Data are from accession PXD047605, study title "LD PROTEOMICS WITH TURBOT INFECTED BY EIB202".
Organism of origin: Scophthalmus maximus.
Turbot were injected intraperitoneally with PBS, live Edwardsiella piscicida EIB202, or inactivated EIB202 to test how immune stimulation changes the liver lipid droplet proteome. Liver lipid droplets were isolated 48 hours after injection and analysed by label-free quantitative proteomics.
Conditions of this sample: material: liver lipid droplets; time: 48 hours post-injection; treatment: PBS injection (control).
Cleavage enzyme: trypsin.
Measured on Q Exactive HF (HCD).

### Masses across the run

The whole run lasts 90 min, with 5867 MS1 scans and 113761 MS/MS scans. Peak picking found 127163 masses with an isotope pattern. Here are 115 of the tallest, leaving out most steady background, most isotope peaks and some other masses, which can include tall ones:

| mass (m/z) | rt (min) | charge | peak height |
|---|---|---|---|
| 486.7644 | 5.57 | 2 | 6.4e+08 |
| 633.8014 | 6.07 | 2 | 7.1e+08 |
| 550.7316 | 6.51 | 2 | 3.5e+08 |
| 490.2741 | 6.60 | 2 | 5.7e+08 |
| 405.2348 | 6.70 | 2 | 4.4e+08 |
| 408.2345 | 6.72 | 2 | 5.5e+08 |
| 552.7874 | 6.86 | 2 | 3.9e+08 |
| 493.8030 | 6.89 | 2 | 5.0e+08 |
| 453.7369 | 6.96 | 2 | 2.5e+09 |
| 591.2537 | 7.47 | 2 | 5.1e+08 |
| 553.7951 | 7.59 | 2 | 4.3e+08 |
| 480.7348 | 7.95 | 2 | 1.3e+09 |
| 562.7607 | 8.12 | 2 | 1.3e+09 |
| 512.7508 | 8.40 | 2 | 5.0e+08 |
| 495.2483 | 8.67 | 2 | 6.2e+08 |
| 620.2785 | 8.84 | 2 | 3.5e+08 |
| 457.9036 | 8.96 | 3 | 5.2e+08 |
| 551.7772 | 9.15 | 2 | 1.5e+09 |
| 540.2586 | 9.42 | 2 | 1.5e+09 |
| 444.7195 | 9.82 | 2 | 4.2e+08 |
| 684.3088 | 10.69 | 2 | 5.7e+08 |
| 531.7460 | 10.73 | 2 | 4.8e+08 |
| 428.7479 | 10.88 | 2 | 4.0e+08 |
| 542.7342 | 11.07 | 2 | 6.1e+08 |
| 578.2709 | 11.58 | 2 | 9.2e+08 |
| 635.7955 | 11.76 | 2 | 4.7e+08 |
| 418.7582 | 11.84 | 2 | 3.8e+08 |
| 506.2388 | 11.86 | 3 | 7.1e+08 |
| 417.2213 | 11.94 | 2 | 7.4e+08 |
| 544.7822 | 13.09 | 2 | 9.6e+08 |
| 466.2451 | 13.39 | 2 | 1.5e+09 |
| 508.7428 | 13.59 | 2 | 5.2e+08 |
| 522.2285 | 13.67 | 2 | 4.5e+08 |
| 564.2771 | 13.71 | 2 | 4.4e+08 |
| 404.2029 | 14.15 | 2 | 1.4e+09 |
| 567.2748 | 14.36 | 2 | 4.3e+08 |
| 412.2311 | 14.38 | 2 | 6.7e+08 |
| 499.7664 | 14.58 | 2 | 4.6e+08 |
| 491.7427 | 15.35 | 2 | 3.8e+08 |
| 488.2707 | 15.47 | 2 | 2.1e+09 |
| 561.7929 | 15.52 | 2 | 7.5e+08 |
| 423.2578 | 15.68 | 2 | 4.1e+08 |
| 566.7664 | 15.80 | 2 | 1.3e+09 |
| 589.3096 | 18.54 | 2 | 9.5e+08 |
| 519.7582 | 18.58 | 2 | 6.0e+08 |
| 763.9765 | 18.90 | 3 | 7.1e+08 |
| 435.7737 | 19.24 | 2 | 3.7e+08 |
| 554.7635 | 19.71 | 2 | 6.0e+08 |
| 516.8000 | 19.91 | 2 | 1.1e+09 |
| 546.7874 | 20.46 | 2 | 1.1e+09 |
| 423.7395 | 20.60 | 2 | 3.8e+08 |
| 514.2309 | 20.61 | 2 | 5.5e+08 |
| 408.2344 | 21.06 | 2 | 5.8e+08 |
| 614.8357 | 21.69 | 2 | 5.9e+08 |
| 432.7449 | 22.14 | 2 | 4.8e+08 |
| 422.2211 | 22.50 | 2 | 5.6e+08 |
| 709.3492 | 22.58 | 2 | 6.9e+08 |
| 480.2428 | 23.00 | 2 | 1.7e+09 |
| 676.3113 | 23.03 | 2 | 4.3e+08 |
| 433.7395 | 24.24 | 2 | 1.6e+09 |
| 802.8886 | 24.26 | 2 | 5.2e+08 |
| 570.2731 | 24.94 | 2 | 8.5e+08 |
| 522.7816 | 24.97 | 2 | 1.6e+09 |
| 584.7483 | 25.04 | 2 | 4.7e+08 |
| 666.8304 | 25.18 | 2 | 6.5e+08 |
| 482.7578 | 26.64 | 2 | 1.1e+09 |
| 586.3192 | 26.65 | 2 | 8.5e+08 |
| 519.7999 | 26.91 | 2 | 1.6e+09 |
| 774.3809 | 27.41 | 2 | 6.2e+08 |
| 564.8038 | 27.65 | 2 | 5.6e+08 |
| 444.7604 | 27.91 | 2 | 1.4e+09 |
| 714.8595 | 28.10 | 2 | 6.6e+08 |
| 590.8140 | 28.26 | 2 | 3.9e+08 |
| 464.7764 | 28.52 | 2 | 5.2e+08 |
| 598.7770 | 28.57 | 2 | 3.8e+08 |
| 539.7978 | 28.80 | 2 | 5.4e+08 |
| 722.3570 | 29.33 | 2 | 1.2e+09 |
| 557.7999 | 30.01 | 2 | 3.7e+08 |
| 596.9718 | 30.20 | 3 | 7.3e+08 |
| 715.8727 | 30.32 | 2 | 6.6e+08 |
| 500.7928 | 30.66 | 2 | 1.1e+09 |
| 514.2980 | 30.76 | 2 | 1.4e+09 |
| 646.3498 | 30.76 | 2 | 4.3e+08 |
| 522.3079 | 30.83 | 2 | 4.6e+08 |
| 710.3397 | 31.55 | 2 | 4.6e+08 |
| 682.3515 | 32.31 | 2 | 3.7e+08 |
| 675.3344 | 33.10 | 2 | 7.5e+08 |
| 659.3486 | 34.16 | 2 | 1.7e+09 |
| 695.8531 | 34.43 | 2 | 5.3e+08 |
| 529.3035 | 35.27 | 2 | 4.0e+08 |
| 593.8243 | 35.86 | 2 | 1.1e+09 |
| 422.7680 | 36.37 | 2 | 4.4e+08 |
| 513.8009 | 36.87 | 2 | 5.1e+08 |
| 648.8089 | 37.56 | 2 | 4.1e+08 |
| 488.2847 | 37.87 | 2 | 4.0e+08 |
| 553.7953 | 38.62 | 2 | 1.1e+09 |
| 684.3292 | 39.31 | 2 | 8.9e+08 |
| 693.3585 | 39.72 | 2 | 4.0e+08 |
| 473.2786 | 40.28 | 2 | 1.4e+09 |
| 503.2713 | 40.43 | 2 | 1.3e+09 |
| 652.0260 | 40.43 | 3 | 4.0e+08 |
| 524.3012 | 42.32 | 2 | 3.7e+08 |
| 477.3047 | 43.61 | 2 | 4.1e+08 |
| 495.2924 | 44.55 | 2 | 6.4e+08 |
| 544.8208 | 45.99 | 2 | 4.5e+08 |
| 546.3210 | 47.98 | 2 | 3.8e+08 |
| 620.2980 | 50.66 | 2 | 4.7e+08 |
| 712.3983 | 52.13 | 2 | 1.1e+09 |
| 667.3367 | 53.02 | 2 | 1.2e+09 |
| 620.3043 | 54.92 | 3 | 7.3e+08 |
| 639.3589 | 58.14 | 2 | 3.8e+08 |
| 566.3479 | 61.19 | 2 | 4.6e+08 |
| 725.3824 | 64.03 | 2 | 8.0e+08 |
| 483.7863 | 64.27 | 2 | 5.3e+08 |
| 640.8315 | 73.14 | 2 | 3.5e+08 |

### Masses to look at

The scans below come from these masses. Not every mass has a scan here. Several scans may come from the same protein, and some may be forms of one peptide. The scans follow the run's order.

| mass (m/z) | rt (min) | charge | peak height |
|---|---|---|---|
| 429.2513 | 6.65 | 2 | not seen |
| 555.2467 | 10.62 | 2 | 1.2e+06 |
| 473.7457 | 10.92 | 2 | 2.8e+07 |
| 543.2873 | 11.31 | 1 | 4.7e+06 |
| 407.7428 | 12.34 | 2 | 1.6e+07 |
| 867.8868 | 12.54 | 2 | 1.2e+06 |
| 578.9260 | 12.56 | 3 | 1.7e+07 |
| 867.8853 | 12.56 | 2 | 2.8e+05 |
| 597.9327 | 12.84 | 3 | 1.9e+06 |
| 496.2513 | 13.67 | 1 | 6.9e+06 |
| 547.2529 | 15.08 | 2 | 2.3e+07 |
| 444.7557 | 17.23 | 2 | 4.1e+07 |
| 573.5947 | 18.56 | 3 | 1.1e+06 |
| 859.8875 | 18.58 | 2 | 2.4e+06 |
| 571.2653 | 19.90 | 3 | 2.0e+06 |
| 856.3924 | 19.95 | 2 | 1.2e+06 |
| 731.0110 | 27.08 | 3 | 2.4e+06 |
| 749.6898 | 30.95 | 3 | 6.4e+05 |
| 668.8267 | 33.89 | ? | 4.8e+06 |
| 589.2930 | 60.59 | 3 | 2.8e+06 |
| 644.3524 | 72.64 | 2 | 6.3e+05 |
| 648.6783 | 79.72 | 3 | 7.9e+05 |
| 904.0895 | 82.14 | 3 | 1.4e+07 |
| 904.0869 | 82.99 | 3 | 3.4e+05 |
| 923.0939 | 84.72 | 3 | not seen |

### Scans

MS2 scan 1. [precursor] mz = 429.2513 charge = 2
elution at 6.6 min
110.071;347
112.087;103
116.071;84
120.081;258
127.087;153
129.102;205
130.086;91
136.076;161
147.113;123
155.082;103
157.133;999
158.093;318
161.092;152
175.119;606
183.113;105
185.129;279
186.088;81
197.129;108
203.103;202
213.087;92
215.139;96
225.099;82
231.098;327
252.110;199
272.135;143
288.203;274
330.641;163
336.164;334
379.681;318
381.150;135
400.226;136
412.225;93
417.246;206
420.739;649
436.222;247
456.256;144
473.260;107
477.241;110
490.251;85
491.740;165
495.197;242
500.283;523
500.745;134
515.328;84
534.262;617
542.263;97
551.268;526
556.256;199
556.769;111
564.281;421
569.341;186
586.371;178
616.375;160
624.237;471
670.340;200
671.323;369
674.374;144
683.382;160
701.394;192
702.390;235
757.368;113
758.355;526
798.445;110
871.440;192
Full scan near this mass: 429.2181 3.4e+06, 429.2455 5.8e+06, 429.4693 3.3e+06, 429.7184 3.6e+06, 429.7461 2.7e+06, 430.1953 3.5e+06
Fragment matches: {"420.739": "p-NH3²⁺", "175.119": "y_1", "158.093": "y_1-NH3", "701.394": "y_6", "569.341": "b_5", "586.371": "y_5", "683.382": "b_6", "456.256": "b_4", "272.135": "b_2", "112.087": "imm(R-NH3)", "515.328": "y_4"}
Interpretation: RDALLNR
Assignment confidence: firm, 99%
From: Spectrin alpha chain, non-erythrocytic 1 (SPTAN1, A0A8D3ACM0)
Likely interfering peptide: NHENEVM(+15.99)ELR [z=3] - b_2 252.110, y_2 288.203, b_3 381.150, y_3 417.246, b_4 495.197, y_4 564.281, b_5 624.237

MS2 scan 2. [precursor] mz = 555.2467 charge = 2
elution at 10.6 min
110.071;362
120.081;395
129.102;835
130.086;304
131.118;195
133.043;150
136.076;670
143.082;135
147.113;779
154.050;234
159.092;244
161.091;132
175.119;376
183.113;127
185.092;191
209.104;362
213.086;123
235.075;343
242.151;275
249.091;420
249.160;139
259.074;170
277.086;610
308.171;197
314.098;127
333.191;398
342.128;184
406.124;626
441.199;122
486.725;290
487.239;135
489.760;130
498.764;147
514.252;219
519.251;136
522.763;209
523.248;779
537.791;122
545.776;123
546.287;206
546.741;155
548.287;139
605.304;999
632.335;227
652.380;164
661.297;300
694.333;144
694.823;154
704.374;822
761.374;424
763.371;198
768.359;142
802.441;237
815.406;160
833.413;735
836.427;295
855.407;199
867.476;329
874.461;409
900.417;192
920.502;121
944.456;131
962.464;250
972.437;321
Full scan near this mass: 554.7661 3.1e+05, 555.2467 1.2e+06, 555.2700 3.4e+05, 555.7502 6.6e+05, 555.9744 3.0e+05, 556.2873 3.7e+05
Fragment matches: {"605.304": "y_5", "129.102": "y_1-H2O", "704.374": "y_6", "147.113": "y_1", "523.248": "p-CH4SO²⁺", "833.413": "y_7", "406.124": "b_3", "277.086": "b_2", "249.091": "a_2", "333.191": "y_2", "130.086": "y_1-NH3", "962.464": "y_8", "159.092": "imm(W)", "342.128": "b_3-CH4SO", "259.074": "b_2-H2O", "815.406": "y_7-H2O", "546.741": "p-NH3²⁺", "548.287": "y_4", "944.456": "y_8-H2O", "213.086": "b_2-CH4SO", "441.199": "b_4-CH4SO"}
Interpretation: M(+15.99)EEVGSQWK
Assignment confidence: good, 90%
From: Spectrin alpha chain, non-erythrocytic 1 (SPTAN1, A0A8D3ACM0)

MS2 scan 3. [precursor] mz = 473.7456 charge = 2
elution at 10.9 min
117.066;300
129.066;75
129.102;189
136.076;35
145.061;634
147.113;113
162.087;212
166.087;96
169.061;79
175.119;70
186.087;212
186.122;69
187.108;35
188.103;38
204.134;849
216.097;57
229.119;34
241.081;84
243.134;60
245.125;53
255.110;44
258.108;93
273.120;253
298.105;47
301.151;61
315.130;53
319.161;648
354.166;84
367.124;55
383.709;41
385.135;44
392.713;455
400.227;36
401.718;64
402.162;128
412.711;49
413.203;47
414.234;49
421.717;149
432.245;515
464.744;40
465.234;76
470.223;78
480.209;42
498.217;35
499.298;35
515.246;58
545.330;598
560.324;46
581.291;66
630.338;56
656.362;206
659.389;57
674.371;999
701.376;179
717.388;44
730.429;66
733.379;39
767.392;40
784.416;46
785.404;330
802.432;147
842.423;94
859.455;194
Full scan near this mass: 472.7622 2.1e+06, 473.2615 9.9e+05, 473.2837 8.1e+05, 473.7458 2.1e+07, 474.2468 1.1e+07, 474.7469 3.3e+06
Fragment matches: {"674.371": "y_6", "204.134": "y_2", "319.161": "y_3", "145.061": "b_2", "545.330": "y_5", "432.245": "y_4", "392.713": "y_7-H2O²⁺", "785.404": "y_7-NH3", "117.066": "a_2", "273.120": "b_3", "186.087": "int GQ", "656.362": "y_6-H2O", "859.455": "y_8", "129.102": "y_1-H2O", "421.717": "y_8-NH3²⁺", "802.432": "y_7", "402.162": "b_4", "147.113": "y_1", "842.423": "y_8-NH3", "258.108": "int QE", "465.234": "p-NH3²⁺", "186.122": "y_2-H2O", "401.718": "y_7²⁺", "301.151": "y_3-H2O", "243.134": "int EL", "515.246": "b_5", "315.130": "int GQE", "245.125": "a_3", "414.234": "y_4-H2O", "784.416": "y_7-H2O", "255.110": "b_3-H2O", "385.135": "b_4-NH3", "464.744": "p-H2O²⁺", "187.108": "y_2-NH3", "498.217": "b_5-NH3", "229.119": "int LD"}
Interpretation: SGQELLDGK
Assignment confidence: firm, 99%
From: Spectrin alpha chain, non-erythrocytic 1 (SPTAN1, A0A8D3ACM0)
Likely interfering peptide: VM(+15.99)AMVPQR [z=2] - y_1 175.119, y_3 400.227, y_4 499.298, y_5 630.338, y_6 701.376

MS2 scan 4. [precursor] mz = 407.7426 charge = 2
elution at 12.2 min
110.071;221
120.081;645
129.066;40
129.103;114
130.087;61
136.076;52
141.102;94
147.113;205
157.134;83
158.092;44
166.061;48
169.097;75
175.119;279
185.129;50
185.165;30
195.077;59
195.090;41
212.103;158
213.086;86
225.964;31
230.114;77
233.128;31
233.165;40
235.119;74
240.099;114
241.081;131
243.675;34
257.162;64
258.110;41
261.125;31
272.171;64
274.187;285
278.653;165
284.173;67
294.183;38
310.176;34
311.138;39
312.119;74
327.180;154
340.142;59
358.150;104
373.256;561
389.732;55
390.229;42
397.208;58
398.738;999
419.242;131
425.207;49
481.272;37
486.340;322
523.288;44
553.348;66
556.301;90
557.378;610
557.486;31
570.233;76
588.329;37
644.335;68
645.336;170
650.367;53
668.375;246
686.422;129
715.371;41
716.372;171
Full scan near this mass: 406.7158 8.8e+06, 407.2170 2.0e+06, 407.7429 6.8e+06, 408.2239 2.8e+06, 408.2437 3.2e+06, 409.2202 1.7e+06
Fragment matches: {"398.738": "p-H2O²⁺", "557.378": "y_5", "373.256": "y_3", "486.340": "y_4", "274.187": "y_2", "175.119": "y_1", "241.081": "b_2-NH3", "686.422": "y_6", "240.099": "b_2-H2O", "157.134": "int AL-CO", "230.114": "a_2", "312.119": "b_3-NH3", "257.162": "y_2-NH3", "185.129": "int AL", "425.207": "b_4-NH3", "523.288": "b_5-H2O", "158.092": "y_1-NH3", "258.110": "b_2", "311.138": "b_3-H2O", "243.675": "y_4²⁺"}
Interpretation: QEALVVR
Assignment confidence: firm, 99%
From: Spectrin alpha chain, non-erythrocytic 1 (SPTAN1, A0A8D3ACM0)
Likely interfering peptide: HGYPDPHFPR [z=3] - b_2 195.090, y_2 272.171, b_3 358.150, y_3 419.242, y_4 556.301, b_5 570.233

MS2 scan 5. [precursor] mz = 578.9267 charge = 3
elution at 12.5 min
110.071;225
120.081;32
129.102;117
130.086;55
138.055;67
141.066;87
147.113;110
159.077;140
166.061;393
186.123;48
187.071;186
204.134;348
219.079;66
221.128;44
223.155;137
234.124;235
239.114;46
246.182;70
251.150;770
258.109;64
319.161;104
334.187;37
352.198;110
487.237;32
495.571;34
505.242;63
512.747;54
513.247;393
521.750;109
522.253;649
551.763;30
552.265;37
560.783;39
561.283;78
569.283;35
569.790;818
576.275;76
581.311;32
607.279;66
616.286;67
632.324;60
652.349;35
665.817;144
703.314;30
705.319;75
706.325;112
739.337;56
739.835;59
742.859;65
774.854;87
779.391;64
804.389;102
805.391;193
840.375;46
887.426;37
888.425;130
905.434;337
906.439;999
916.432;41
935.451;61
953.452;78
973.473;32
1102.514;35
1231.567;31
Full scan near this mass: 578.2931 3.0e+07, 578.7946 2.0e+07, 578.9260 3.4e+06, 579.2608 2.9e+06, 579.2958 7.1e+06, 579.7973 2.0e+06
Fragment matches: {"110.071": "imm(H)", "187.071": "b_2", "665.817": "y_12²⁺", "159.077": "a_2", "129.102": "y_1-H2O", "147.113": "y_1", "774.854": "y_14²⁺", "561.283": "y_5", "246.182": "y_2", "616.286": "y_11²⁺", "607.279": "y_11-H2O²⁺", "742.859": "y_14-CH4SO²⁺", "258.109": "b_3", "779.391": "y_7", "632.324": "y_6", "739.835": "y_13²⁺ isotope", "739.337": "y_13²⁺", "130.086": "y_1-NH3", "552.265": "y_10²⁺ isotope", "1102.514": "y_10", "973.473": "y_9", "487.237": "y_9²⁺", "120.081": "imm(F)", "1231.567": "y_11", "551.763": "y_10²⁺"}
Interpretation: GEAM(+15.99)VEEGHFAGEEVK
Assignment confidence: firm, 99%
From: Spectrin alpha chain, non-erythrocytic 1 (SPTAN1, A0A8D3ACM0)
Likely interfering peptide: IHTVEAWDGK [z=2] - y_2 204.134, b_2 251.150, y_3 319.161, b_3 352.198, y_4 505.242, y_5 576.275, y_6 705.319, y_7 804.389, y_8 905.434

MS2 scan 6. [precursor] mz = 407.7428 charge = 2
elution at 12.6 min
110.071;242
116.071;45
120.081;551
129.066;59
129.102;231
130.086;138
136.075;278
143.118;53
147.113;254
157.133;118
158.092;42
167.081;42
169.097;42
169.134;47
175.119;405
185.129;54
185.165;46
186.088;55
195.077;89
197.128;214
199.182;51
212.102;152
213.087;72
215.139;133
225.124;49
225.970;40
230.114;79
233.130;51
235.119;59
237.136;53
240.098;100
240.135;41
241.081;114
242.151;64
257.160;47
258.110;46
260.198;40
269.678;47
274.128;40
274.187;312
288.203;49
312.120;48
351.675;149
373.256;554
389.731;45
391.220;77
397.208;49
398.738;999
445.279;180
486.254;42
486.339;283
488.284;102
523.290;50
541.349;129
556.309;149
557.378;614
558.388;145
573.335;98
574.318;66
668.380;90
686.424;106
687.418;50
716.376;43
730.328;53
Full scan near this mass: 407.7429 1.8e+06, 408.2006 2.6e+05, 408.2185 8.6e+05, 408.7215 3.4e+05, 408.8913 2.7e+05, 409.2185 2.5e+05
The same precursor as scan 4 and at about the same time. Shared peaks include that scan's b_2, y_1, y_2, y_3, y_4, y_5 and y_6.
Fragment matches: {"398.738": "p-H2O²⁺", "557.378": "y_5", "373.256": "y_3", "175.119": "y_1", "274.187": "y_2", "486.339": "y_4", "157.133": "int AL-CO", "241.081": "b_2-NH3", "686.424": "y_6", "240.098": "b_2-H2O", "230.114": "a_2", "185.129": "int AL", "523.290": "b_5-H2O", "312.120": "b_3-NH3", "257.160": "y_2-NH3", "258.110": "b_2", "158.092": "y_1-NH3"}
Interpretation: QEALVVR
Assignment confidence: firm, 99%
From: Spectrin alpha chain, non-erythrocytic 1 (SPTAN1, A0A8D3ACM0)

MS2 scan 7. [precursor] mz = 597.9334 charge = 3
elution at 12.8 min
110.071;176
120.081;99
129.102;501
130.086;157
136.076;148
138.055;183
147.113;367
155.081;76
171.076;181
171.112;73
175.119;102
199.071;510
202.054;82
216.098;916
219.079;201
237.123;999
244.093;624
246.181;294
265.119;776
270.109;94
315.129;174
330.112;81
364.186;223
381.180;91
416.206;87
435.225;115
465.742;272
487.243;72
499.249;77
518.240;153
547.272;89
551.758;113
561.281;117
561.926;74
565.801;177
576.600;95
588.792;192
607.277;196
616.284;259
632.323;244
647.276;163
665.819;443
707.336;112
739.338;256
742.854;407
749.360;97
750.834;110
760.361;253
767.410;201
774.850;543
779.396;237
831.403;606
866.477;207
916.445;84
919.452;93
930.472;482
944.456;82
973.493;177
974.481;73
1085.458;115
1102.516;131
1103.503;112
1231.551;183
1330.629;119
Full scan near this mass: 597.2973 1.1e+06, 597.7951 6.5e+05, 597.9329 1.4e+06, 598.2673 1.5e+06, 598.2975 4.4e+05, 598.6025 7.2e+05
Against scan 5, the neutral mass is about 57.02 Da heavier. Shared peaks include that scan's y_9²⁺, y_10, y_10²⁺, y_11, y_11²⁺, y_12²⁺, y_13²⁺ and y_14²⁺. Shifted by that mass: scan 5's b_2 to 244.093, b_3 to 315.129.
Fragment matches: {"216.098": "a_2", "244.093": "b_2", "774.850": "y_14²⁺", "129.102": "y_1-H2O", "665.819": "y_12²⁺", "742.854": "y_14-CH4SO²⁺", "147.113": "y_1", "246.181": "y_2", "616.284": "y_11²⁺", "739.338": "y_13²⁺", "632.323": "y_6", "779.396": "y_7", "219.079": "int AM(+15.99)", "607.277": "y_11-H2O²⁺", "1231.551": "y_11", "973.493": "y_9", "110.071": "imm(H)", "315.129": "b_3", "130.086": "y_1-NH3", "1102.516": "y_10", "1330.629": "y_12", "561.281": "y_5", "551.758": "y_10²⁺", "707.336": "y_13-CH4SO²⁺", "120.081": "imm(F)", "576.600": "p-CH4SO³⁺", "916.445": "y_8", "487.243": "y_9²⁺"}
Interpretation: (+57.02)-GEAM(+15.99)VEEGHFAGEEVK
Assignment confidence: tentative, 50%
Close rivals: GE(+57.02)AM(+15.99)VEEGHFAGEEVK [speculative, 20%]
The doubt is over which residue is modified.
From: Spectrin alpha chain, non-erythrocytic 1 (SPTAN1, A0A8D3ACM0), if the peptide is right

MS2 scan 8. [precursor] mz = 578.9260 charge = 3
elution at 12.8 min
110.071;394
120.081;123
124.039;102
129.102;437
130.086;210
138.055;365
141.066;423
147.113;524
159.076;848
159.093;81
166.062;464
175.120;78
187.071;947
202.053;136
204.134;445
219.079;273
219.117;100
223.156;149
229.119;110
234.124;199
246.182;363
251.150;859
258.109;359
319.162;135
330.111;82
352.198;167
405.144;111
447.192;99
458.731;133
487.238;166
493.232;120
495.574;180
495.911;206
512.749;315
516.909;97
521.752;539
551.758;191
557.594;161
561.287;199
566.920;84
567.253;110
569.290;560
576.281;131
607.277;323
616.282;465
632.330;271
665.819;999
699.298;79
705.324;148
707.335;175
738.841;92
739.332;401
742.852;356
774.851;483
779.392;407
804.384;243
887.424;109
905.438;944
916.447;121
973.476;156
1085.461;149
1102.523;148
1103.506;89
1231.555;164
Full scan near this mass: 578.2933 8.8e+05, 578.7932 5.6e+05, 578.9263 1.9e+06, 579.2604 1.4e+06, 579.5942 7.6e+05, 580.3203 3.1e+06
The same precursor as scan 5 and at about the same time. Shared peaks include that scan's y_9²⁺, y_10, y_10²⁺, y_11, y_11²⁺, y_12²⁺, y_13²⁺ and y_14²⁺.
Fragment matches: {"665.819": "y_12²⁺", "187.071": "b_2", "159.076": "a_2", "147.113": "y_1", "774.851": "y_14²⁺", "616.282": "y_11²⁺", "129.102": "y_1-H2O", "779.392": "y_7", "739.332": "y_13²⁺", "110.071": "imm(H)", "246.182": "y_2", "258.109": "b_3", "742.852": "y_14-CH4SO²⁺", "607.277": "y_11-H2O²⁺", "219.079": "int AM(+15.99)", "632.330": "y_6", "130.086": "y_1-NH3", "561.287": "y_5", "551.758": "y_10²⁺", "707.335": "y_13-CH4SO²⁺", "487.238": "y_9²⁺", "1231.555": "y_11", "557.594": "p-CH4SO³⁺", "973.476": "y_9", "1102.523": "y_10", "458.731": "y_8²⁺", "120.081": "imm(F)", "916.447": "y_8", "405.144": "b_4", "229.119": "int VE", "447.192": "int EAM(+15.99)V"}
Interpretation: GEAM(+15.99)VEEGHFAGEEVK
Assignment confidence: firm, 99%
From: Spectrin alpha chain, non-erythrocytic 1 (SPTAN1, A0A8D3ACM0)
Likely interfering peptide: IHTVEAWDGK [z=2] - y_2 204.134, b_2 251.150, y_3 319.162, b_3 352.198, y_5 576.281, y_6 705.324, y_7 804.384, y_8 905.438

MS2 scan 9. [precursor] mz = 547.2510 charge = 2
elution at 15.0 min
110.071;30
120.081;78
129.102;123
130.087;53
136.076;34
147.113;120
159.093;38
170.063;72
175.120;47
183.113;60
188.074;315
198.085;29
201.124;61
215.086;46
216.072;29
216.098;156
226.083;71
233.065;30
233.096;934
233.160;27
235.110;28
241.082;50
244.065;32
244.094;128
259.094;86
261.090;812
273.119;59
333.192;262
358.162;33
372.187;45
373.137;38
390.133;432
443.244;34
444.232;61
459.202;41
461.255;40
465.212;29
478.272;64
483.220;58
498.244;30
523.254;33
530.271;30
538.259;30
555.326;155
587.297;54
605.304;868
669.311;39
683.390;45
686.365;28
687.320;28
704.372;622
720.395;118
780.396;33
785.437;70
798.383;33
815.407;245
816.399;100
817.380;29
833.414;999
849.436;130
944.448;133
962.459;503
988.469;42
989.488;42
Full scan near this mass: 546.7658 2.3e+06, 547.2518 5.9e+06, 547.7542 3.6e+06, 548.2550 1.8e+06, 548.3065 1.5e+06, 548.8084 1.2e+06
Against scan 2, the neutral mass is about 15.99 Da lighter. Recurring here: scan 2's y_1, y_2, y_5, y_6, y_7 and y_8. Moved by the same mass: that scan's b_2 to 261.090, b_3 to 390.133.
Fragment matches: {"833.414": "y_7", "233.096": "a_2", "605.304": "y_5", "261.090": "b_2", "704.372": "y_6", "962.459": "y_8", "390.133": "b_3", "333.192": "y_2", "815.407": "y_7-H2O", "216.098": "int SQ", "944.448": "y_8-H2O", "129.102": "y_1-H2O", "147.113": "y_1", "259.094": "int EE", "273.119": "int GSQ", "587.297": "y_5-H2O", "130.087": "y_1-NH3", "241.082": "int EE-H2O", "372.187": "int VGSQ", "459.202": "int GSQW", "461.255": "y_3", "159.093": "imm(W)", "358.162": "int EEV", "530.271": "y_4-H2O", "198.085": "int SQ-H2O", "686.365": "y_6-H2O"}
Interpretation: MEEVGSQWK
Assignment confidence: firm, 99%
From: Spectrin alpha chain, non-erythrocytic 1 (SPTAN1, A0A8D3ACM0)

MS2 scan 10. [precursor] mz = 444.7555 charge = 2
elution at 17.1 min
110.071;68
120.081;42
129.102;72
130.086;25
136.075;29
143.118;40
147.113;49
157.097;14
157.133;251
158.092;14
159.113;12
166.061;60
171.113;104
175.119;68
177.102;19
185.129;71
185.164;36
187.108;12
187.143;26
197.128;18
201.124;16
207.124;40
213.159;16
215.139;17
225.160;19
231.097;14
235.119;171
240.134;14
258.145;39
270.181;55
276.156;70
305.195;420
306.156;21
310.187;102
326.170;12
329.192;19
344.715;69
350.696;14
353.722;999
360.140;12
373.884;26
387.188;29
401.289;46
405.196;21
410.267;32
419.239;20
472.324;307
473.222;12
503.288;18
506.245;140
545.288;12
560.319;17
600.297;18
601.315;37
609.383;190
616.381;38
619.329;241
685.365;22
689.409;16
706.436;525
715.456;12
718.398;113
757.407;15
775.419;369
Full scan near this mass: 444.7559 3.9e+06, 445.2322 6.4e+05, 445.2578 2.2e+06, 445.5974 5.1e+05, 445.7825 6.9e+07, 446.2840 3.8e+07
Fragment matches: {"775.419": "y_7", "619.329": "y_5", "506.245": "y_4", "718.398": "y_6", "171.113": "b_2", "129.102": "y_1-H2O", "276.156": "y_2", "270.181": "b_3", "147.113": "y_1", "143.118": "a_2", "258.145": "y_2-H2O", "601.315": "y_5-H2O", "387.188": "y_3-H2O", "130.086": "y_1-NH3", "405.196": "y_3", "757.407": "y_7-H2O", "350.696": "y_6-H2O²⁺", "360.140": "int TEE", "473.222": "int LTEE"}
Interpretation: LGVLTEEK
Assignment confidence: firm, 99%
From: Spectrin alpha chain, non-erythrocytic 1 (SPTAN1, A0A8D3ACM0)

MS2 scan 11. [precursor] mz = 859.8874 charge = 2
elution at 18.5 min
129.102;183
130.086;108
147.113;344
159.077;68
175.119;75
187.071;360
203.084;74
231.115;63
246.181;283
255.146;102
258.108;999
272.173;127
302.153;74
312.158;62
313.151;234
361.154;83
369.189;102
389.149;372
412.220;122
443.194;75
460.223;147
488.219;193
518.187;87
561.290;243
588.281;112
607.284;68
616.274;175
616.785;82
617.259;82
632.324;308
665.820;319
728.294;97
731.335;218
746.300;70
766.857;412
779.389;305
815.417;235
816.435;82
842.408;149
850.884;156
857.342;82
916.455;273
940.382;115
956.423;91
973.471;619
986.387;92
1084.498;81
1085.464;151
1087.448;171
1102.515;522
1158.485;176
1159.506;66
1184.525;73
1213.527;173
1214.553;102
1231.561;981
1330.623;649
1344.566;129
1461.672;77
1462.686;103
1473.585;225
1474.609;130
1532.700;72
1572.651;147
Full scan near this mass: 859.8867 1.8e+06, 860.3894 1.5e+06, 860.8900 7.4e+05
Compared with scan 8, this peptide measures about 16.00 Da lighter. Shared peaks include that scan's y_6, y_7, y_8, y_9, y_10, y_11, y_11²⁺ and y_12²⁺. Moved by the same mass, divided by the ion's charge: that scan's b_4 to 389.149, y_13²⁺ to 731.335, y_14²⁺ to 766.857.
Fragment matches: {"258.108": "b_3", "1231.561": "y_11", "1330.623": "y_12", "973.471": "y_9", "1102.515": "y_10", "766.857": "y_14²⁺", "389.149": "b_4", "187.071": "b_2", "147.113": "y_1", "665.820": "y_12²⁺", "632.324": "y_6", "779.389": "y_7", "246.181": "y_2", "916.455": "y_8", "561.290": "y_5", "1473.585": "b_14", "731.335": "y_13²⁺", "488.219": "b_5", "129.102": "y_1-H2O", "1158.485": "b_11", "616.274": "y_11²⁺", "1087.448": "b_10", "850.884": "p-H2O²⁺", "1572.651": "b_15", "460.223": "a_5", "1344.566": "b_13", "940.382": "b_9", "130.086": "y_1-NH3", "1462.686": "y_13 isotope", "728.294": "b_7-H2O", "361.154": "a_4", "617.259": "b_6", "1084.498": "y_10-H2O", "1461.672": "y_13", "203.084": "int AM", "302.153": "int AMV", "1532.700": "y_14", "746.300": "b_7", "159.077": "a_2", "607.284": "y_11-H2O²⁺", "231.115": "int MV"}
Interpretation: GEAMVEEGHFAGEEVK
Assignment confidence: firm, 99%
From: Spectrin alpha chain, non-erythrocytic 1 (SPTAN1, A0A8D3ACM0)

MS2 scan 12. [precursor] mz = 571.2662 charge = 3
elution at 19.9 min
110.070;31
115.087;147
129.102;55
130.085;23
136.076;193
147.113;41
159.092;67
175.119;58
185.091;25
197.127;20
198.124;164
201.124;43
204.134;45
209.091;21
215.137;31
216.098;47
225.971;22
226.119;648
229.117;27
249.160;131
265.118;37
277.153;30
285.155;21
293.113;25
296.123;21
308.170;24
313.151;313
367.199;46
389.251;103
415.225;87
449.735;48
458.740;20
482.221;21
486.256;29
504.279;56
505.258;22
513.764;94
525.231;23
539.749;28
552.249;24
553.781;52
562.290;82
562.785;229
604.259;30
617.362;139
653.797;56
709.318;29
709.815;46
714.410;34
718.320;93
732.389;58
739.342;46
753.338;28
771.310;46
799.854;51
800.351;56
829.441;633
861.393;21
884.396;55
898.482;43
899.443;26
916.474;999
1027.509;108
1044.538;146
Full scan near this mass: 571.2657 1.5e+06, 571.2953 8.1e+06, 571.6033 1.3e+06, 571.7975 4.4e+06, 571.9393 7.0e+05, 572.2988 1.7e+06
Fragment matches: {"136.076": "imm(Y)", "249.160": "a_2", "718.320": "y_13²⁺", "653.797": "y_12²⁺", "800.351": "y_14²⁺ isotope", "884.396": "y_8", "129.102": "y_1-H2O", "799.854": "y_14²⁺", "709.815": "y_13-NH3²⁺", "367.199": "y_3", "771.310": "y_7", "204.134": "y_2", "147.113": "y_1", "110.070": "imm(H)", "604.259": "y_11²⁺", "277.153": "b_2", "709.318": "y_13-H2O²⁺", "539.749": "y_10²⁺", "130.085": "y_1-NH3", "505.258": "b_4", "482.221": "y_4"}
Interpretation: LYEVEGHLSSDDYGK
Assignment confidence: firm, 99%
From: Spectrin alpha chain, non-erythrocytic 1 (SPTAN1, A0A8D3ACM0)

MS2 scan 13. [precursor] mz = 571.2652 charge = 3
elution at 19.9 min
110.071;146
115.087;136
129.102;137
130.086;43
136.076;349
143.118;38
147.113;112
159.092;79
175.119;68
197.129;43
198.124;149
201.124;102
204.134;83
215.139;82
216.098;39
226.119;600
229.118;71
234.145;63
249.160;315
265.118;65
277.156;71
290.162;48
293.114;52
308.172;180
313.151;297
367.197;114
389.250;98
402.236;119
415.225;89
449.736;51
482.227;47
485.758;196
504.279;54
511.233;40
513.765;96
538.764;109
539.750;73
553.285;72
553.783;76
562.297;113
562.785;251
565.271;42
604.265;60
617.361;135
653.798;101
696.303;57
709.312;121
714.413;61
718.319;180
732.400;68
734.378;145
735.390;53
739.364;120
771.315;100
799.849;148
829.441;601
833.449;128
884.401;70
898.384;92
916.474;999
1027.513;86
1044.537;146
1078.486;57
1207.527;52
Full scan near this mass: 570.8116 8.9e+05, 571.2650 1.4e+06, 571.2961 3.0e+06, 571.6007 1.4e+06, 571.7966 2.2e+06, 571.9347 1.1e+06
Same precursor as scan 12 and at about the same time. The peaks in common include that scan's y_4, y_7, y_8, y_10²⁺, y_11²⁺, y_12²⁺, y_13²⁺ and y_14²⁺.
Fragment matches: {"136.076": "imm(Y)", "249.160": "a_2", "718.319": "y_13²⁺", "308.172": "int GHL", "799.849": "y_14²⁺", "110.071": "imm(H)", "129.102": "y_1-H2O", "709.312": "y_13-H2O²⁺", "367.197": "y_3", "147.113": "y_1", "653.798": "y_12²⁺", "771.315": "y_7", "204.134": "y_2", "539.750": "y_10²⁺", "277.156": "b_2", "884.401": "y_8", "604.265": "y_11²⁺", "1078.486": "y_10", "1207.527": "y_11", "482.227": "y_4", "130.086": "y_1-NH3", "565.271": "p-H2O³⁺", "511.233": "y_9²⁺"}
Interpretation: LYEVEGHLSSDDYGK
Assignment confidence: firm, 99%
From: Spectrin alpha chain, non-erythrocytic 1 (SPTAN1, A0A8D3ACM0)

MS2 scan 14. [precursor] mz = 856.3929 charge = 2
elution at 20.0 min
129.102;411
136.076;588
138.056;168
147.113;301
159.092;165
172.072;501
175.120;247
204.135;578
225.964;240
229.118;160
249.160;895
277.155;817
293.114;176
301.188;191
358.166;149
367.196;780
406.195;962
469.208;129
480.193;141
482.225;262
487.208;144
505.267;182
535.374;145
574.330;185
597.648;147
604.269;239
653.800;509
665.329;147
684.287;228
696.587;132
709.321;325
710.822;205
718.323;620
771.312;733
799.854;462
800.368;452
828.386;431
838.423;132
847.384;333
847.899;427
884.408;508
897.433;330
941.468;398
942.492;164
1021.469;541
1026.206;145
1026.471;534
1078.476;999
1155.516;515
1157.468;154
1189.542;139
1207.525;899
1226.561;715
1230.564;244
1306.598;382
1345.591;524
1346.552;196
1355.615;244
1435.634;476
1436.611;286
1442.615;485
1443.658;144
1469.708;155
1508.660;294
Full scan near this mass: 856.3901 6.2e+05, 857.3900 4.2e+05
The same neutral mass as scan 13, in a different charge state and at about the same time. Shared peaks include that scan's y_7, y_8, y_10, y_11, y_11²⁺, y_12²⁺, y_13²⁺ and y_14²⁺.
Fragment matches: {"1078.476": "y_10", "406.195": "b_3", "1207.525": "y_11", "249.160": "a_2", "277.155": "b_2", "367.196": "y_3", "771.312": "y_7", "718.323": "y_13²⁺", "136.076": "imm(Y)", "204.135": "y_2", "1021.469": "y_9", "1345.591": "b_12", "653.800": "y_12²⁺", "884.408": "y_8", "1435.634": "y_13", "799.854": "y_14²⁺", "828.386": "b_7", "129.102": "y_1-H2O", "941.468": "b_8", "1306.598": "y_12", "847.384": "p-H2O²⁺", "709.321": "y_13-H2O²⁺", "147.113": "y_1", "1508.660": "b_13", "482.225": "y_4", "1230.564": "b_11", "604.269": "y_11²⁺", "684.287": "y_6", "505.267": "b_4", "293.114": "int YE", "229.118": "int EV"}
Interpretation: LYEVEGHLSSDDYGK
Assignment confidence: firm, 99%
From: Spectrin alpha chain, non-erythrocytic 1 (SPTAN1, A0A8D3ACM0)

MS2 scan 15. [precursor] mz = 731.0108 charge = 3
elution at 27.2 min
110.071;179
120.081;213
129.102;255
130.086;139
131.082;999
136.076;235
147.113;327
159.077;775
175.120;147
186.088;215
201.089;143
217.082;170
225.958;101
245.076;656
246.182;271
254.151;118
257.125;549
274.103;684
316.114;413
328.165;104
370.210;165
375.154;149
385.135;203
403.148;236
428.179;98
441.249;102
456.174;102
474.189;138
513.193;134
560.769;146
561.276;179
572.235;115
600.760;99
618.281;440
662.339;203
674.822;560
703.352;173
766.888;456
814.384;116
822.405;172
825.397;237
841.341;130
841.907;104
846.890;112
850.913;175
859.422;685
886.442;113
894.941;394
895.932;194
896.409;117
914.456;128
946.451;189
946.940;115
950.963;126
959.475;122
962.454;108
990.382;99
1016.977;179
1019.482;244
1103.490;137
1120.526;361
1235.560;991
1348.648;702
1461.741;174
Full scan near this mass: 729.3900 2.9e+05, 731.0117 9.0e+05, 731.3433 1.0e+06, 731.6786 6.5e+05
Fragment matches: {"131.082": "a_2", "1235.560": "y_11", "159.077": "b_2", "1348.648": "y_12", "859.422": "y_16²⁺", "274.103": "b_3", "245.076": "int DE", "674.822": "y_12²⁺", "257.125": "int AGQ", "766.888": "y_14²⁺", "618.281": "y_11²⁺", "316.114": "int ADE", "894.941": "y_17²⁺", "1120.526": "y_10", "147.113": "y_1", "246.182": "y_2", "129.102": "y_1-H2O", "1019.482": "y_9", "825.397": "y_7", "403.148": "b_4", "136.076": "imm(Y)", "186.088": "int GQ", "385.135": "b_4-H2O", "662.339": "y_6", "1016.977": "y_19²⁺", "110.071": "imm(H)", "850.913": "y_16-NH3²⁺", "1461.741": "y_13", "822.405": "y_15-NH3²⁺", "217.082": "int N(+0.98)T", "370.210": "int GQAL", "375.154": "a_4", "560.769": "y_10²⁺", "201.089": "int EA", "130.086": "y_1-NH3", "474.189": "b_5", "1103.490": "y_10-NH3", "513.193": "b_6-H2O", "950.963": "y_18-NH3²⁺", "959.475": "y_18²⁺", "886.442": "y_17-NH3²⁺", "962.454": "y_8", "328.165": "int AGQA", "456.174": "b_5-H2O"}
Interpretation: SADEAGQALLN(+0.98)TGHYASEEVK
Assignment confidence: firm, 99%
From: Spectrin alpha chain, non-erythrocytic 1 (SPTAN1, A0A8D3ACM0)

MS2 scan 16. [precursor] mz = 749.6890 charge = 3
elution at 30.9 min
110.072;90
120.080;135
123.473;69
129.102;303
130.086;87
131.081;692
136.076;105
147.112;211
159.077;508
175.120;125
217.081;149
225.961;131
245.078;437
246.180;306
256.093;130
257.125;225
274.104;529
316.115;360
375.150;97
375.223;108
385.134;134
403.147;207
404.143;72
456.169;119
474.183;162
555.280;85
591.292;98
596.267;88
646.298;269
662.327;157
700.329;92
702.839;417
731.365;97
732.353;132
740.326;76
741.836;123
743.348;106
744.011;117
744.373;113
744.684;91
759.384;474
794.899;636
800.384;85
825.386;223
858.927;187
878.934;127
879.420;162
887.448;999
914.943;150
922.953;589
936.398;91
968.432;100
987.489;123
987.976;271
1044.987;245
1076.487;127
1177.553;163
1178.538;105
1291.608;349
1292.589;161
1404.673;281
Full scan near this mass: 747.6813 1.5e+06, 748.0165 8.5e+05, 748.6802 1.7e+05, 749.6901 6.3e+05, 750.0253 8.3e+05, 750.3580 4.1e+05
Against scan 15, the neutral mass is about 56.03 Da heavier. The peaks in common include scan 15's b_2, b_3, b_4, b_5, y_1, y_2, y_6 and y_7. Moved by the same mass, divided by the ion's charge: scan 15's y_11 to 1291.608, y_11²⁺ to 646.298, y_12 to 1404.673, y_12²⁺ to 702.839, y_14²⁺ to 794.899.
Fragment matches: {"887.448": "y_16²⁺", "131.081": "a_2", "794.899": "y_14²⁺", "922.953": "y_17²⁺", "274.104": "b_3", "159.077": "b_2", "759.384": "y_13²⁺", "245.078": "int DE", "702.839": "y_12²⁺", "316.115": "int ADE", "1291.608": "y_11", "246.180": "y_2", "129.102": "y_1-H2O", "1404.673": "y_12", "646.298": "y_11²⁺", "1044.987": "y_19²⁺", "257.125": "int AGQ", "825.386": "y_7", "147.112": "y_1", "403.147": "b_4", "858.927": "y_15²⁺", "1177.553": "y_10", "474.183": "b_5", "662.327": "y_6", "217.081": "int SE", "385.134": "b_4-H2O", "256.093": "b_3-H2O", "878.934": "y_16-NH3²⁺", "1076.487": "y_9", "987.489": "y_18²⁺", "456.169": "b_5-H2O", "744.011": "p-NH3³⁺", "375.223": "y_3", "136.076": "imm(Y)", "591.292": "y_5", "375.150": "a_4", "110.072": "imm(H)", "130.086": "y_1-NH3"}
Interpretation: SADEAGQALLNTGH(+57.02)YASEEVK
Assignment confidence: fair, 75%
From: Spectrin alpha chain, non-erythrocytic 1 (SPTAN1, A0A8D3ACM0), if the peptide is right

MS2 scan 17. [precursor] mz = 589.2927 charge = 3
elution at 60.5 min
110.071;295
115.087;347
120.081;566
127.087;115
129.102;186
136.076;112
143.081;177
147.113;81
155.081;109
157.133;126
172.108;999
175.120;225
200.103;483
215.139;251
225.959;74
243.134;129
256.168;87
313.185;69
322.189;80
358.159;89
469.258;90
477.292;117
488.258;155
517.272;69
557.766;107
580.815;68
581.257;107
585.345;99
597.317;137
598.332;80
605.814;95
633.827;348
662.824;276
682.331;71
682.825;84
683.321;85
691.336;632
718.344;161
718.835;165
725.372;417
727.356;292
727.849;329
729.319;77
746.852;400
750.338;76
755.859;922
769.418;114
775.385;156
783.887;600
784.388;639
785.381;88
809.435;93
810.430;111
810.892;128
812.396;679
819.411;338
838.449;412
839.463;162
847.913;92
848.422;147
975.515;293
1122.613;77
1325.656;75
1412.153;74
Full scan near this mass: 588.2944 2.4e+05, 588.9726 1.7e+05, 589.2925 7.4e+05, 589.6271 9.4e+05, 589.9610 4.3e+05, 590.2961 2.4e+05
Fragment matches: {"172.108": "a_2", "784.388": "y_12²⁺ isotope", "783.887": "y_12²⁺", "120.081": "imm(F)", "200.103": "b_2", "725.372": "y_5", "838.449": "y_6", "819.411": "y_13²⁺", "110.071": "imm(H)", "975.515": "y_7", "727.356": "y_11²⁺", "662.824": "y_10²⁺", "215.139": "int LE-CO", "175.120": "y_1", "718.835": "y_11-NH3²⁺", "718.344": "y_11-H2O²⁺", "775.385": "y_12-NH3²⁺", "488.258": "y_7²⁺", "597.317": "y_4", "243.134": "int LE", "810.892": "y_13-NH3²⁺", "469.258": "y_3", "358.159": "int LED", "322.189": "y_2", "313.185": "b_3"}
Interpretation: (+57.02)-AALEDSFHLQQFFR
Assignment confidence: tentative, 60%
From: Spectrin alpha chain, non-erythrocytic 1 (SPTAN1, A0A8D3ACM0), if the peptide is right

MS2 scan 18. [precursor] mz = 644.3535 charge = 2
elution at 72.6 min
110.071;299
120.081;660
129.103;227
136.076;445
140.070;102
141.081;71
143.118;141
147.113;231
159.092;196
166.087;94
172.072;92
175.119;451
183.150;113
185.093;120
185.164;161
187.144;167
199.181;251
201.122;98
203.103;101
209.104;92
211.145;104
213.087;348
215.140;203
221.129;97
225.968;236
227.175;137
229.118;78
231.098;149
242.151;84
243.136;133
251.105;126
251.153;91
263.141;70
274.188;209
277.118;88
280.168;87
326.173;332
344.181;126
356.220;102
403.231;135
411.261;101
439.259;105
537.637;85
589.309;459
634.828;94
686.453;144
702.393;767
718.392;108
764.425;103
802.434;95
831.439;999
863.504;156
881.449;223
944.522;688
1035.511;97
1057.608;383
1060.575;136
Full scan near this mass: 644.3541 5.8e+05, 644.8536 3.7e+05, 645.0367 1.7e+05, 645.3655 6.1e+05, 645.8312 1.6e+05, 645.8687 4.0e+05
Fragment matches: {"831.439": "y_6", "702.393": "y_5", "944.522": "y_7", "589.309": "y_4", "175.119": "y_1", "1057.608": "y_8", "213.087": "b_2-H2O", "326.173": "b_3-H2O", "199.181": "int LL-CO", "274.188": "y_2", "215.140": "int TL", "159.092": "imm(W)", "187.144": "int TL-CO", "231.098": "b_2", "227.175": "int LL", "403.231": "y_3", "243.136": "int LE", "344.181": "b_3", "439.259": "b_4-H2O", "356.220": "int LLE", "203.103": "a_2", "201.122": "int EV-CO", "229.118": "int EV"}
Interpretation: ETLLELWEVR
Assignment confidence: firm, 99%
From: Spectrin alpha chain, non-erythrocytic 1 (SPTAN1, A0A8D3ACM0)

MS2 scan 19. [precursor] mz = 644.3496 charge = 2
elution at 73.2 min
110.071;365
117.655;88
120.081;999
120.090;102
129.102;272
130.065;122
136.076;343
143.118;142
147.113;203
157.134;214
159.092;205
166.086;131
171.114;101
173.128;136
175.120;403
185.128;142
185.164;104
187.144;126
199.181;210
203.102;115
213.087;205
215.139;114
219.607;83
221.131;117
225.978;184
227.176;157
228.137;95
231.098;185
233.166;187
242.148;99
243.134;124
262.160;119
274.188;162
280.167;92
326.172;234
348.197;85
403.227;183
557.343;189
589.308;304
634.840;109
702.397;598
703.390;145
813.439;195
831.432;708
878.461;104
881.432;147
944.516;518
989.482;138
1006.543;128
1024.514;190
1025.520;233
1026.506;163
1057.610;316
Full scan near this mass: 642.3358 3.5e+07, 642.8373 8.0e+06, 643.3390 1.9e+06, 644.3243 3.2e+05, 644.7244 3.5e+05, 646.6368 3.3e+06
The same precursor as scan 18. The peaks in common include that scan's y_1, y_2, y_3, y_4, y_5, y_6, y_7 and y_8.
Fragment matches: {"831.432": "y_6", "702.397": "y_5", "944.516": "y_7", "175.120": "y_1", "1057.610": "y_8", "589.308": "y_4", "326.172": "b_3-H2O", "159.092": "imm(W)", "213.087": "b_2-H2O", "813.439": "y_6-H2O", "231.098": "b_2", "403.227": "y_3", "274.188": "y_2", "203.102": "a_2"}
Interpretation: ETLLELWEVR
Assignment confidence: firm, 99%
From: Spectrin alpha chain, non-erythrocytic 1 (SPTAN1, A0A8D3ACM0)

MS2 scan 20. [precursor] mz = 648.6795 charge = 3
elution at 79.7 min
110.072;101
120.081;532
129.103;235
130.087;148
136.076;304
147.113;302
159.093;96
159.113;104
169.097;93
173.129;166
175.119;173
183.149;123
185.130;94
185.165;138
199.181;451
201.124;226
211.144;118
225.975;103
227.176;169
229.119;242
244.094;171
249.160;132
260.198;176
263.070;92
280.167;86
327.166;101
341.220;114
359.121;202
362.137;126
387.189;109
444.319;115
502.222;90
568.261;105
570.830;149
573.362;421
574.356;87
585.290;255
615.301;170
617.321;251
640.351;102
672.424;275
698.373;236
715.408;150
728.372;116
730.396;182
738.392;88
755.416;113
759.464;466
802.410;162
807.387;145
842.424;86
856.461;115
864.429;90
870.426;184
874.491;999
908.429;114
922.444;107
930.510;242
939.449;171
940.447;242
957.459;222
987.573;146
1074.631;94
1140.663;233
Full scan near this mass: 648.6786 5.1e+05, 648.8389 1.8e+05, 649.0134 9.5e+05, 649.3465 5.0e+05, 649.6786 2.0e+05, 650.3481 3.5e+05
Fragment matches: {"874.491": "y_8", "759.464": "y_7", "199.181": "a_2", "573.362": "y_5", "147.113": "y_1", "585.290": "b_5", "229.119": "int DL", "698.373": "b_6", "129.103": "y_1-H2O", "201.124": "int SL", "957.459": "b_9", "359.121": "int NED", "870.426": "b_8", "260.198": "y_2", "939.449": "b_9-H2O", "244.094": "int NE", "227.176": "b_2", "173.129": "int SL-CO", "802.410": "y_15²⁺", "130.087": "y_1-NH3", "987.573": "y_9", "444.319": "y_4", "341.220": "b_3", "387.189": "int SVEA", "568.261": "b_5-NH3", "185.130": "int AL", "842.424": "a_8"}
Interpretation: LLNEDLGDSLDSVEALLK
Assignment confidence: firm, 99%
From: Spectrin alpha chain, non-erythrocytic 1 (SPTAN1, A0A8D3ACM0)

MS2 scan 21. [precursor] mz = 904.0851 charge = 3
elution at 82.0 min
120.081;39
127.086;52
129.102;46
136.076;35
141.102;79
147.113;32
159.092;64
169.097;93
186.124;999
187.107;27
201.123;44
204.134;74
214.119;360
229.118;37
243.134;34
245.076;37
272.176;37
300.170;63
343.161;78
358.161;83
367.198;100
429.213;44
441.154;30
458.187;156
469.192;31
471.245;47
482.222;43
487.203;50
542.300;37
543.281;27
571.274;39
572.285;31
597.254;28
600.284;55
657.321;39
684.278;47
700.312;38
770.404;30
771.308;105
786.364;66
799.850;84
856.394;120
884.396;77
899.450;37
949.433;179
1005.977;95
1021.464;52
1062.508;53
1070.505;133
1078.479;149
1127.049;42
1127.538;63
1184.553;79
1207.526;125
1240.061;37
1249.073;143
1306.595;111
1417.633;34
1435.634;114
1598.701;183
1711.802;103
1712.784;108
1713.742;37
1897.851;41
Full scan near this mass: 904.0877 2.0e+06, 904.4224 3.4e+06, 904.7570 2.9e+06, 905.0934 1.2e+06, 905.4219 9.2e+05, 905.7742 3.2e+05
Against scan 12, the neutral mass is about 998.46 Da heavier. Recurring here: scan 12's y_1, y_2, y_3, y_4, y_7, y_8 and y_14²⁺.
Fragment matches: {"186.124": "a_2", "214.119": "b_2", "1598.701": "y_14", "949.433": "y_16²⁺", "458.187": "b_4", "1078.479": "y_10", "1249.073": "y_21²⁺", "1070.505": "y_18²⁺", "1207.526": "y_11", "856.394": "y_15²⁺", "1435.634": "y_13", "1306.595": "y_12", "771.308": "y_7", "1711.802": "y_15", "367.198": "y_3", "1005.977": "y_17²⁺", "799.850": "y_14²⁺", "358.161": "int EDI", "1184.553": "y_20²⁺", "343.161": "b_3", "884.396": "y_8", "204.134": "y_2", "159.092": "imm(W)", "300.170": "int LW", "1021.464": "y_9", "487.203": "int EDIE", "684.278": "y_6", "471.245": "int DIEL", "129.102": "y_1-H2O", "429.213": "int ELW", "201.123": "int LS", "482.222": "y_4", "1127.049": "y_19²⁺", "1897.851": "y_16", "571.274": "b_5", "700.312": "b_6", "245.076": "int ED", "1240.061": "y_21-H2O²⁺", "272.176": "int LW-CO", "229.118": "int VE", "542.300": "int IELW", "136.076": "imm(Y)", "1417.633": "y_13-H2O", "243.134": "int IE", "147.113": "y_1", "441.154": "b_4-NH3", "597.254": "y_5", "543.281": "a_5", "187.107": "y_2-NH3"}
Interpretation: NVEDIELWLYEVEGHLSSDDYGK
Assignment confidence: firm, 99%
From: Spectrin alpha chain, non-erythrocytic 1 (SPTAN1, A0A8D3ACM0)

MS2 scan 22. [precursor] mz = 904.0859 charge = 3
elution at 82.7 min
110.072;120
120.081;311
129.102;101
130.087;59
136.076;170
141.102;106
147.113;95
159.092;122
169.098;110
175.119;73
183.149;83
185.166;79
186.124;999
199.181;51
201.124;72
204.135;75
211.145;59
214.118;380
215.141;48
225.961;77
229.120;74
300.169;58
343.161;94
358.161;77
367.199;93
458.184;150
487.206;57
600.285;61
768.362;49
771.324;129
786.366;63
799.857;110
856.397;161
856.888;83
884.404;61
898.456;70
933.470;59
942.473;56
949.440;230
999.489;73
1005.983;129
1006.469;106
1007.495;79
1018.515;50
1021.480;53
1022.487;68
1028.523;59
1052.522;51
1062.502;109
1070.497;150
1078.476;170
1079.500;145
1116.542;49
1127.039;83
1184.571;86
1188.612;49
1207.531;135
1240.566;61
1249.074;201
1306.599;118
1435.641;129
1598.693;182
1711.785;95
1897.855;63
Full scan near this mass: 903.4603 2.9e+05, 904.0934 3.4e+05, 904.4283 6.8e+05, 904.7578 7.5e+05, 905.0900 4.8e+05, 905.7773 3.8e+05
The same precursor as scan 21. The peaks in common include that scan's y_15²⁺, y_16, y_16²⁺, y_17²⁺, y_18²⁺, y_19²⁺, y_20²⁺ and y_21²⁺.
Fragment matches: {"186.124": "a_2", "214.118": "b_2", "949.440": "y_16²⁺", "1249.074": "y_21²⁺", "1598.693": "y_14", "1078.476": "y_10", "136.076": "imm(Y)", "856.397": "y_15²⁺", "1070.497": "y_18²⁺", "458.184": "b_4", "1207.531": "y_11", "771.324": "y_7", "1435.641": "y_13", "1005.983": "y_17²⁺", "159.092": "imm(W)", "110.072": "imm(H)", "1306.599": "y_12", "799.857": "y_14²⁺", "129.102": "y_1-H2O", "147.113": "y_1", "1711.785": "y_15", "343.161": "b_3", "367.199": "y_3", "1184.571": "y_20²⁺", "1127.039": "y_19²⁺", "358.161": "int EDI", "204.135": "y_2", "229.120": "int VE", "999.489": "b_8", "201.124": "int LS", "1897.855": "y_16", "884.404": "y_8", "1240.566": "y_21-NH3²⁺", "130.087": "y_1-NH3", "487.206": "int EDIE"}
Interpretation: NVEDIELWLYEVEGHLSSDDYGK
Assignment confidence: firm, 99%
From: Spectrin alpha chain, non-erythrocytic 1 (SPTAN1, A0A8D3ACM0)

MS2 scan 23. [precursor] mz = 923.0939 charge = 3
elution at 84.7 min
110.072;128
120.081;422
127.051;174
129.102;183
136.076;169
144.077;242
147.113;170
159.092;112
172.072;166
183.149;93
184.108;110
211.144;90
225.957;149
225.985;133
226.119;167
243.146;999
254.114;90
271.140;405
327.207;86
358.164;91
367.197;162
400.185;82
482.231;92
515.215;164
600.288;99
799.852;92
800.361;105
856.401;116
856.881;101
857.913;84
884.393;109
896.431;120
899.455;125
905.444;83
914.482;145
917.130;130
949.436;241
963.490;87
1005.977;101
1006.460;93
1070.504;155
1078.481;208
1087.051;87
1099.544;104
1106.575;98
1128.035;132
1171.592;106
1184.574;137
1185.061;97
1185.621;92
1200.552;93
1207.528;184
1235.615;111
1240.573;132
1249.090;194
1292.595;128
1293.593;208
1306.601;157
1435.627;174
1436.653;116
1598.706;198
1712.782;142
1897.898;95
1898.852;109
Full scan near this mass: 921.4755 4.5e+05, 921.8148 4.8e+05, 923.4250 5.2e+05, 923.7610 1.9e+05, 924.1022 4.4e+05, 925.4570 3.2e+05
Compared with scan 22, the neutral mass is about 57.02 Da heavier. The peaks in common include scan 22's y_14, y_14²⁺, y_15²⁺, y_16²⁺, y_17²⁺, y_18²⁺, y_20²⁺ and y_21²⁺. Moved by the same mass: that scan's b_2 to 271.140, b_3 to 400.185, b_4 to 515.215.
Fragment matches: {"243.146": "a_2", "271.140": "b_2", "144.077": "a_1", "949.436": "y_16²⁺", "1078.481": "y_10", "1598.706": "y_14", "1249.090": "y_21²⁺", "1207.528": "y_11", "129.102": "y_1-H2O", "1435.627": "y_13", "147.113": "y_1", "136.076": "imm(Y)", "172.072": "b_1", "515.215": "b_4", "367.197": "y_3", "1306.601": "y_12", "1070.504": "y_18²⁺", "1184.574": "y_20²⁺", "1240.573": "y_21-NH3²⁺", "110.072": "imm(H)", "856.401": "y_15²⁺", "159.092": "imm(W)", "884.393": "y_8", "800.361": "y_14²⁺ isotope", "1005.977": "y_17²⁺", "799.852": "y_14²⁺", "482.231": "y_4", "358.164": "int EDI", "254.114": "b_2-NH3", "400.185": "b_3"}
Interpretation: (+57.02)-NVEDIELWLYEVEGHLSSDDYGK
Assignment confidence: good, 85%
From: Spectrin alpha chain, non-erythrocytic 1 (SPTAN1, A0A8D3ACM0)

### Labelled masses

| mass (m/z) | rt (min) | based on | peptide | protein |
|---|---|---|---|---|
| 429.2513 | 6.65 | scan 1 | RDALLNR | SPTAN1 |
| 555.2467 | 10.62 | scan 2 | M(+15.99)EEVGSQWK | SPTAN1 |
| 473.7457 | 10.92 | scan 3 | SGQELLDGK | SPTAN1 |
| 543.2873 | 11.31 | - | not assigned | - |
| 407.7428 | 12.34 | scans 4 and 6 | QEALVVR | SPTAN1 |
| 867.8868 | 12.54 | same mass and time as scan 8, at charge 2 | GEAM(+15.99)VEEGHFAGEEVK | SPTAN1 |
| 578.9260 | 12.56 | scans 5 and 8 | GEAM(+15.99)VEEGHFAGEEVK | SPTAN1 |
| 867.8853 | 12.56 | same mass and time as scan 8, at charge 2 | GEAM(+15.99)VEEGHFAGEEVK | SPTAN1 |
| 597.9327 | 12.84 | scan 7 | (+57.02)-GEAM(+15.99)VEEGHFAGEEVK (uncertain) | SPTAN1, if the peptide is right |
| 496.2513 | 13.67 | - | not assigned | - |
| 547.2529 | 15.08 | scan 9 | MEEVGSQWK | SPTAN1 |
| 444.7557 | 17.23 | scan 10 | LGVLTEEK | SPTAN1 |
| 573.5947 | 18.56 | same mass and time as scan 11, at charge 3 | GEAMVEEGHFAGEEVK | SPTAN1 |
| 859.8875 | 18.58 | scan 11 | GEAMVEEGHFAGEEVK | SPTAN1 |
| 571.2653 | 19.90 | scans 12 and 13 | LYEVEGHLSSDDYGK | SPTAN1 |
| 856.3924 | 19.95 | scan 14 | LYEVEGHLSSDDYGK | SPTAN1 |
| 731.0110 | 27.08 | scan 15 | SADEAGQALLN(+0.98)TGHYASEEVK | SPTAN1 |
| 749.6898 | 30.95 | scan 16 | SADEAGQALLNTGH(+57.02)YASEEVK (uncertain) | SPTAN1, if the peptide is right |
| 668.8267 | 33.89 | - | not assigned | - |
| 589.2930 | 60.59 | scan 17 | (+57.02)-AALEDSFHLQQFFR (uncertain) | SPTAN1, if the peptide is right |
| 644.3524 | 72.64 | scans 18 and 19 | ETLLELWEVR | SPTAN1 |
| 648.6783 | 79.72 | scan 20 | LLNEDLGDSLDSVEALLK | SPTAN1 |
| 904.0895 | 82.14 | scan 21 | NVEDIELWLYEVEGHLSSDDYGK | SPTAN1 |
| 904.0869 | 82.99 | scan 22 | NVEDIELWLYEVEGHLSSDDYGK | SPTAN1 |
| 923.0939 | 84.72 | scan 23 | (+57.02)-NVEDIELWLYEVEGHLSSDDYGK | SPTAN1 |

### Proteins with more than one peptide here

- Scans 1, 2, 3, 4, 5, 6, 8, 9, 10, 11, 12, 13, 14, 15, 18, 19, 20, 21, 22 and 23: 11 peptides of Spectrin alpha chain, non-erythrocytic 1 (SPTAN1, A0A8D3ACM0). These scans cover residues 461-481, 484-501, 532-549, 590-596, 676-684, 695-703, 728-750, 801-807 and 889-904 of its 2502 residues. Scans 7, 16 and 17 may belong here too.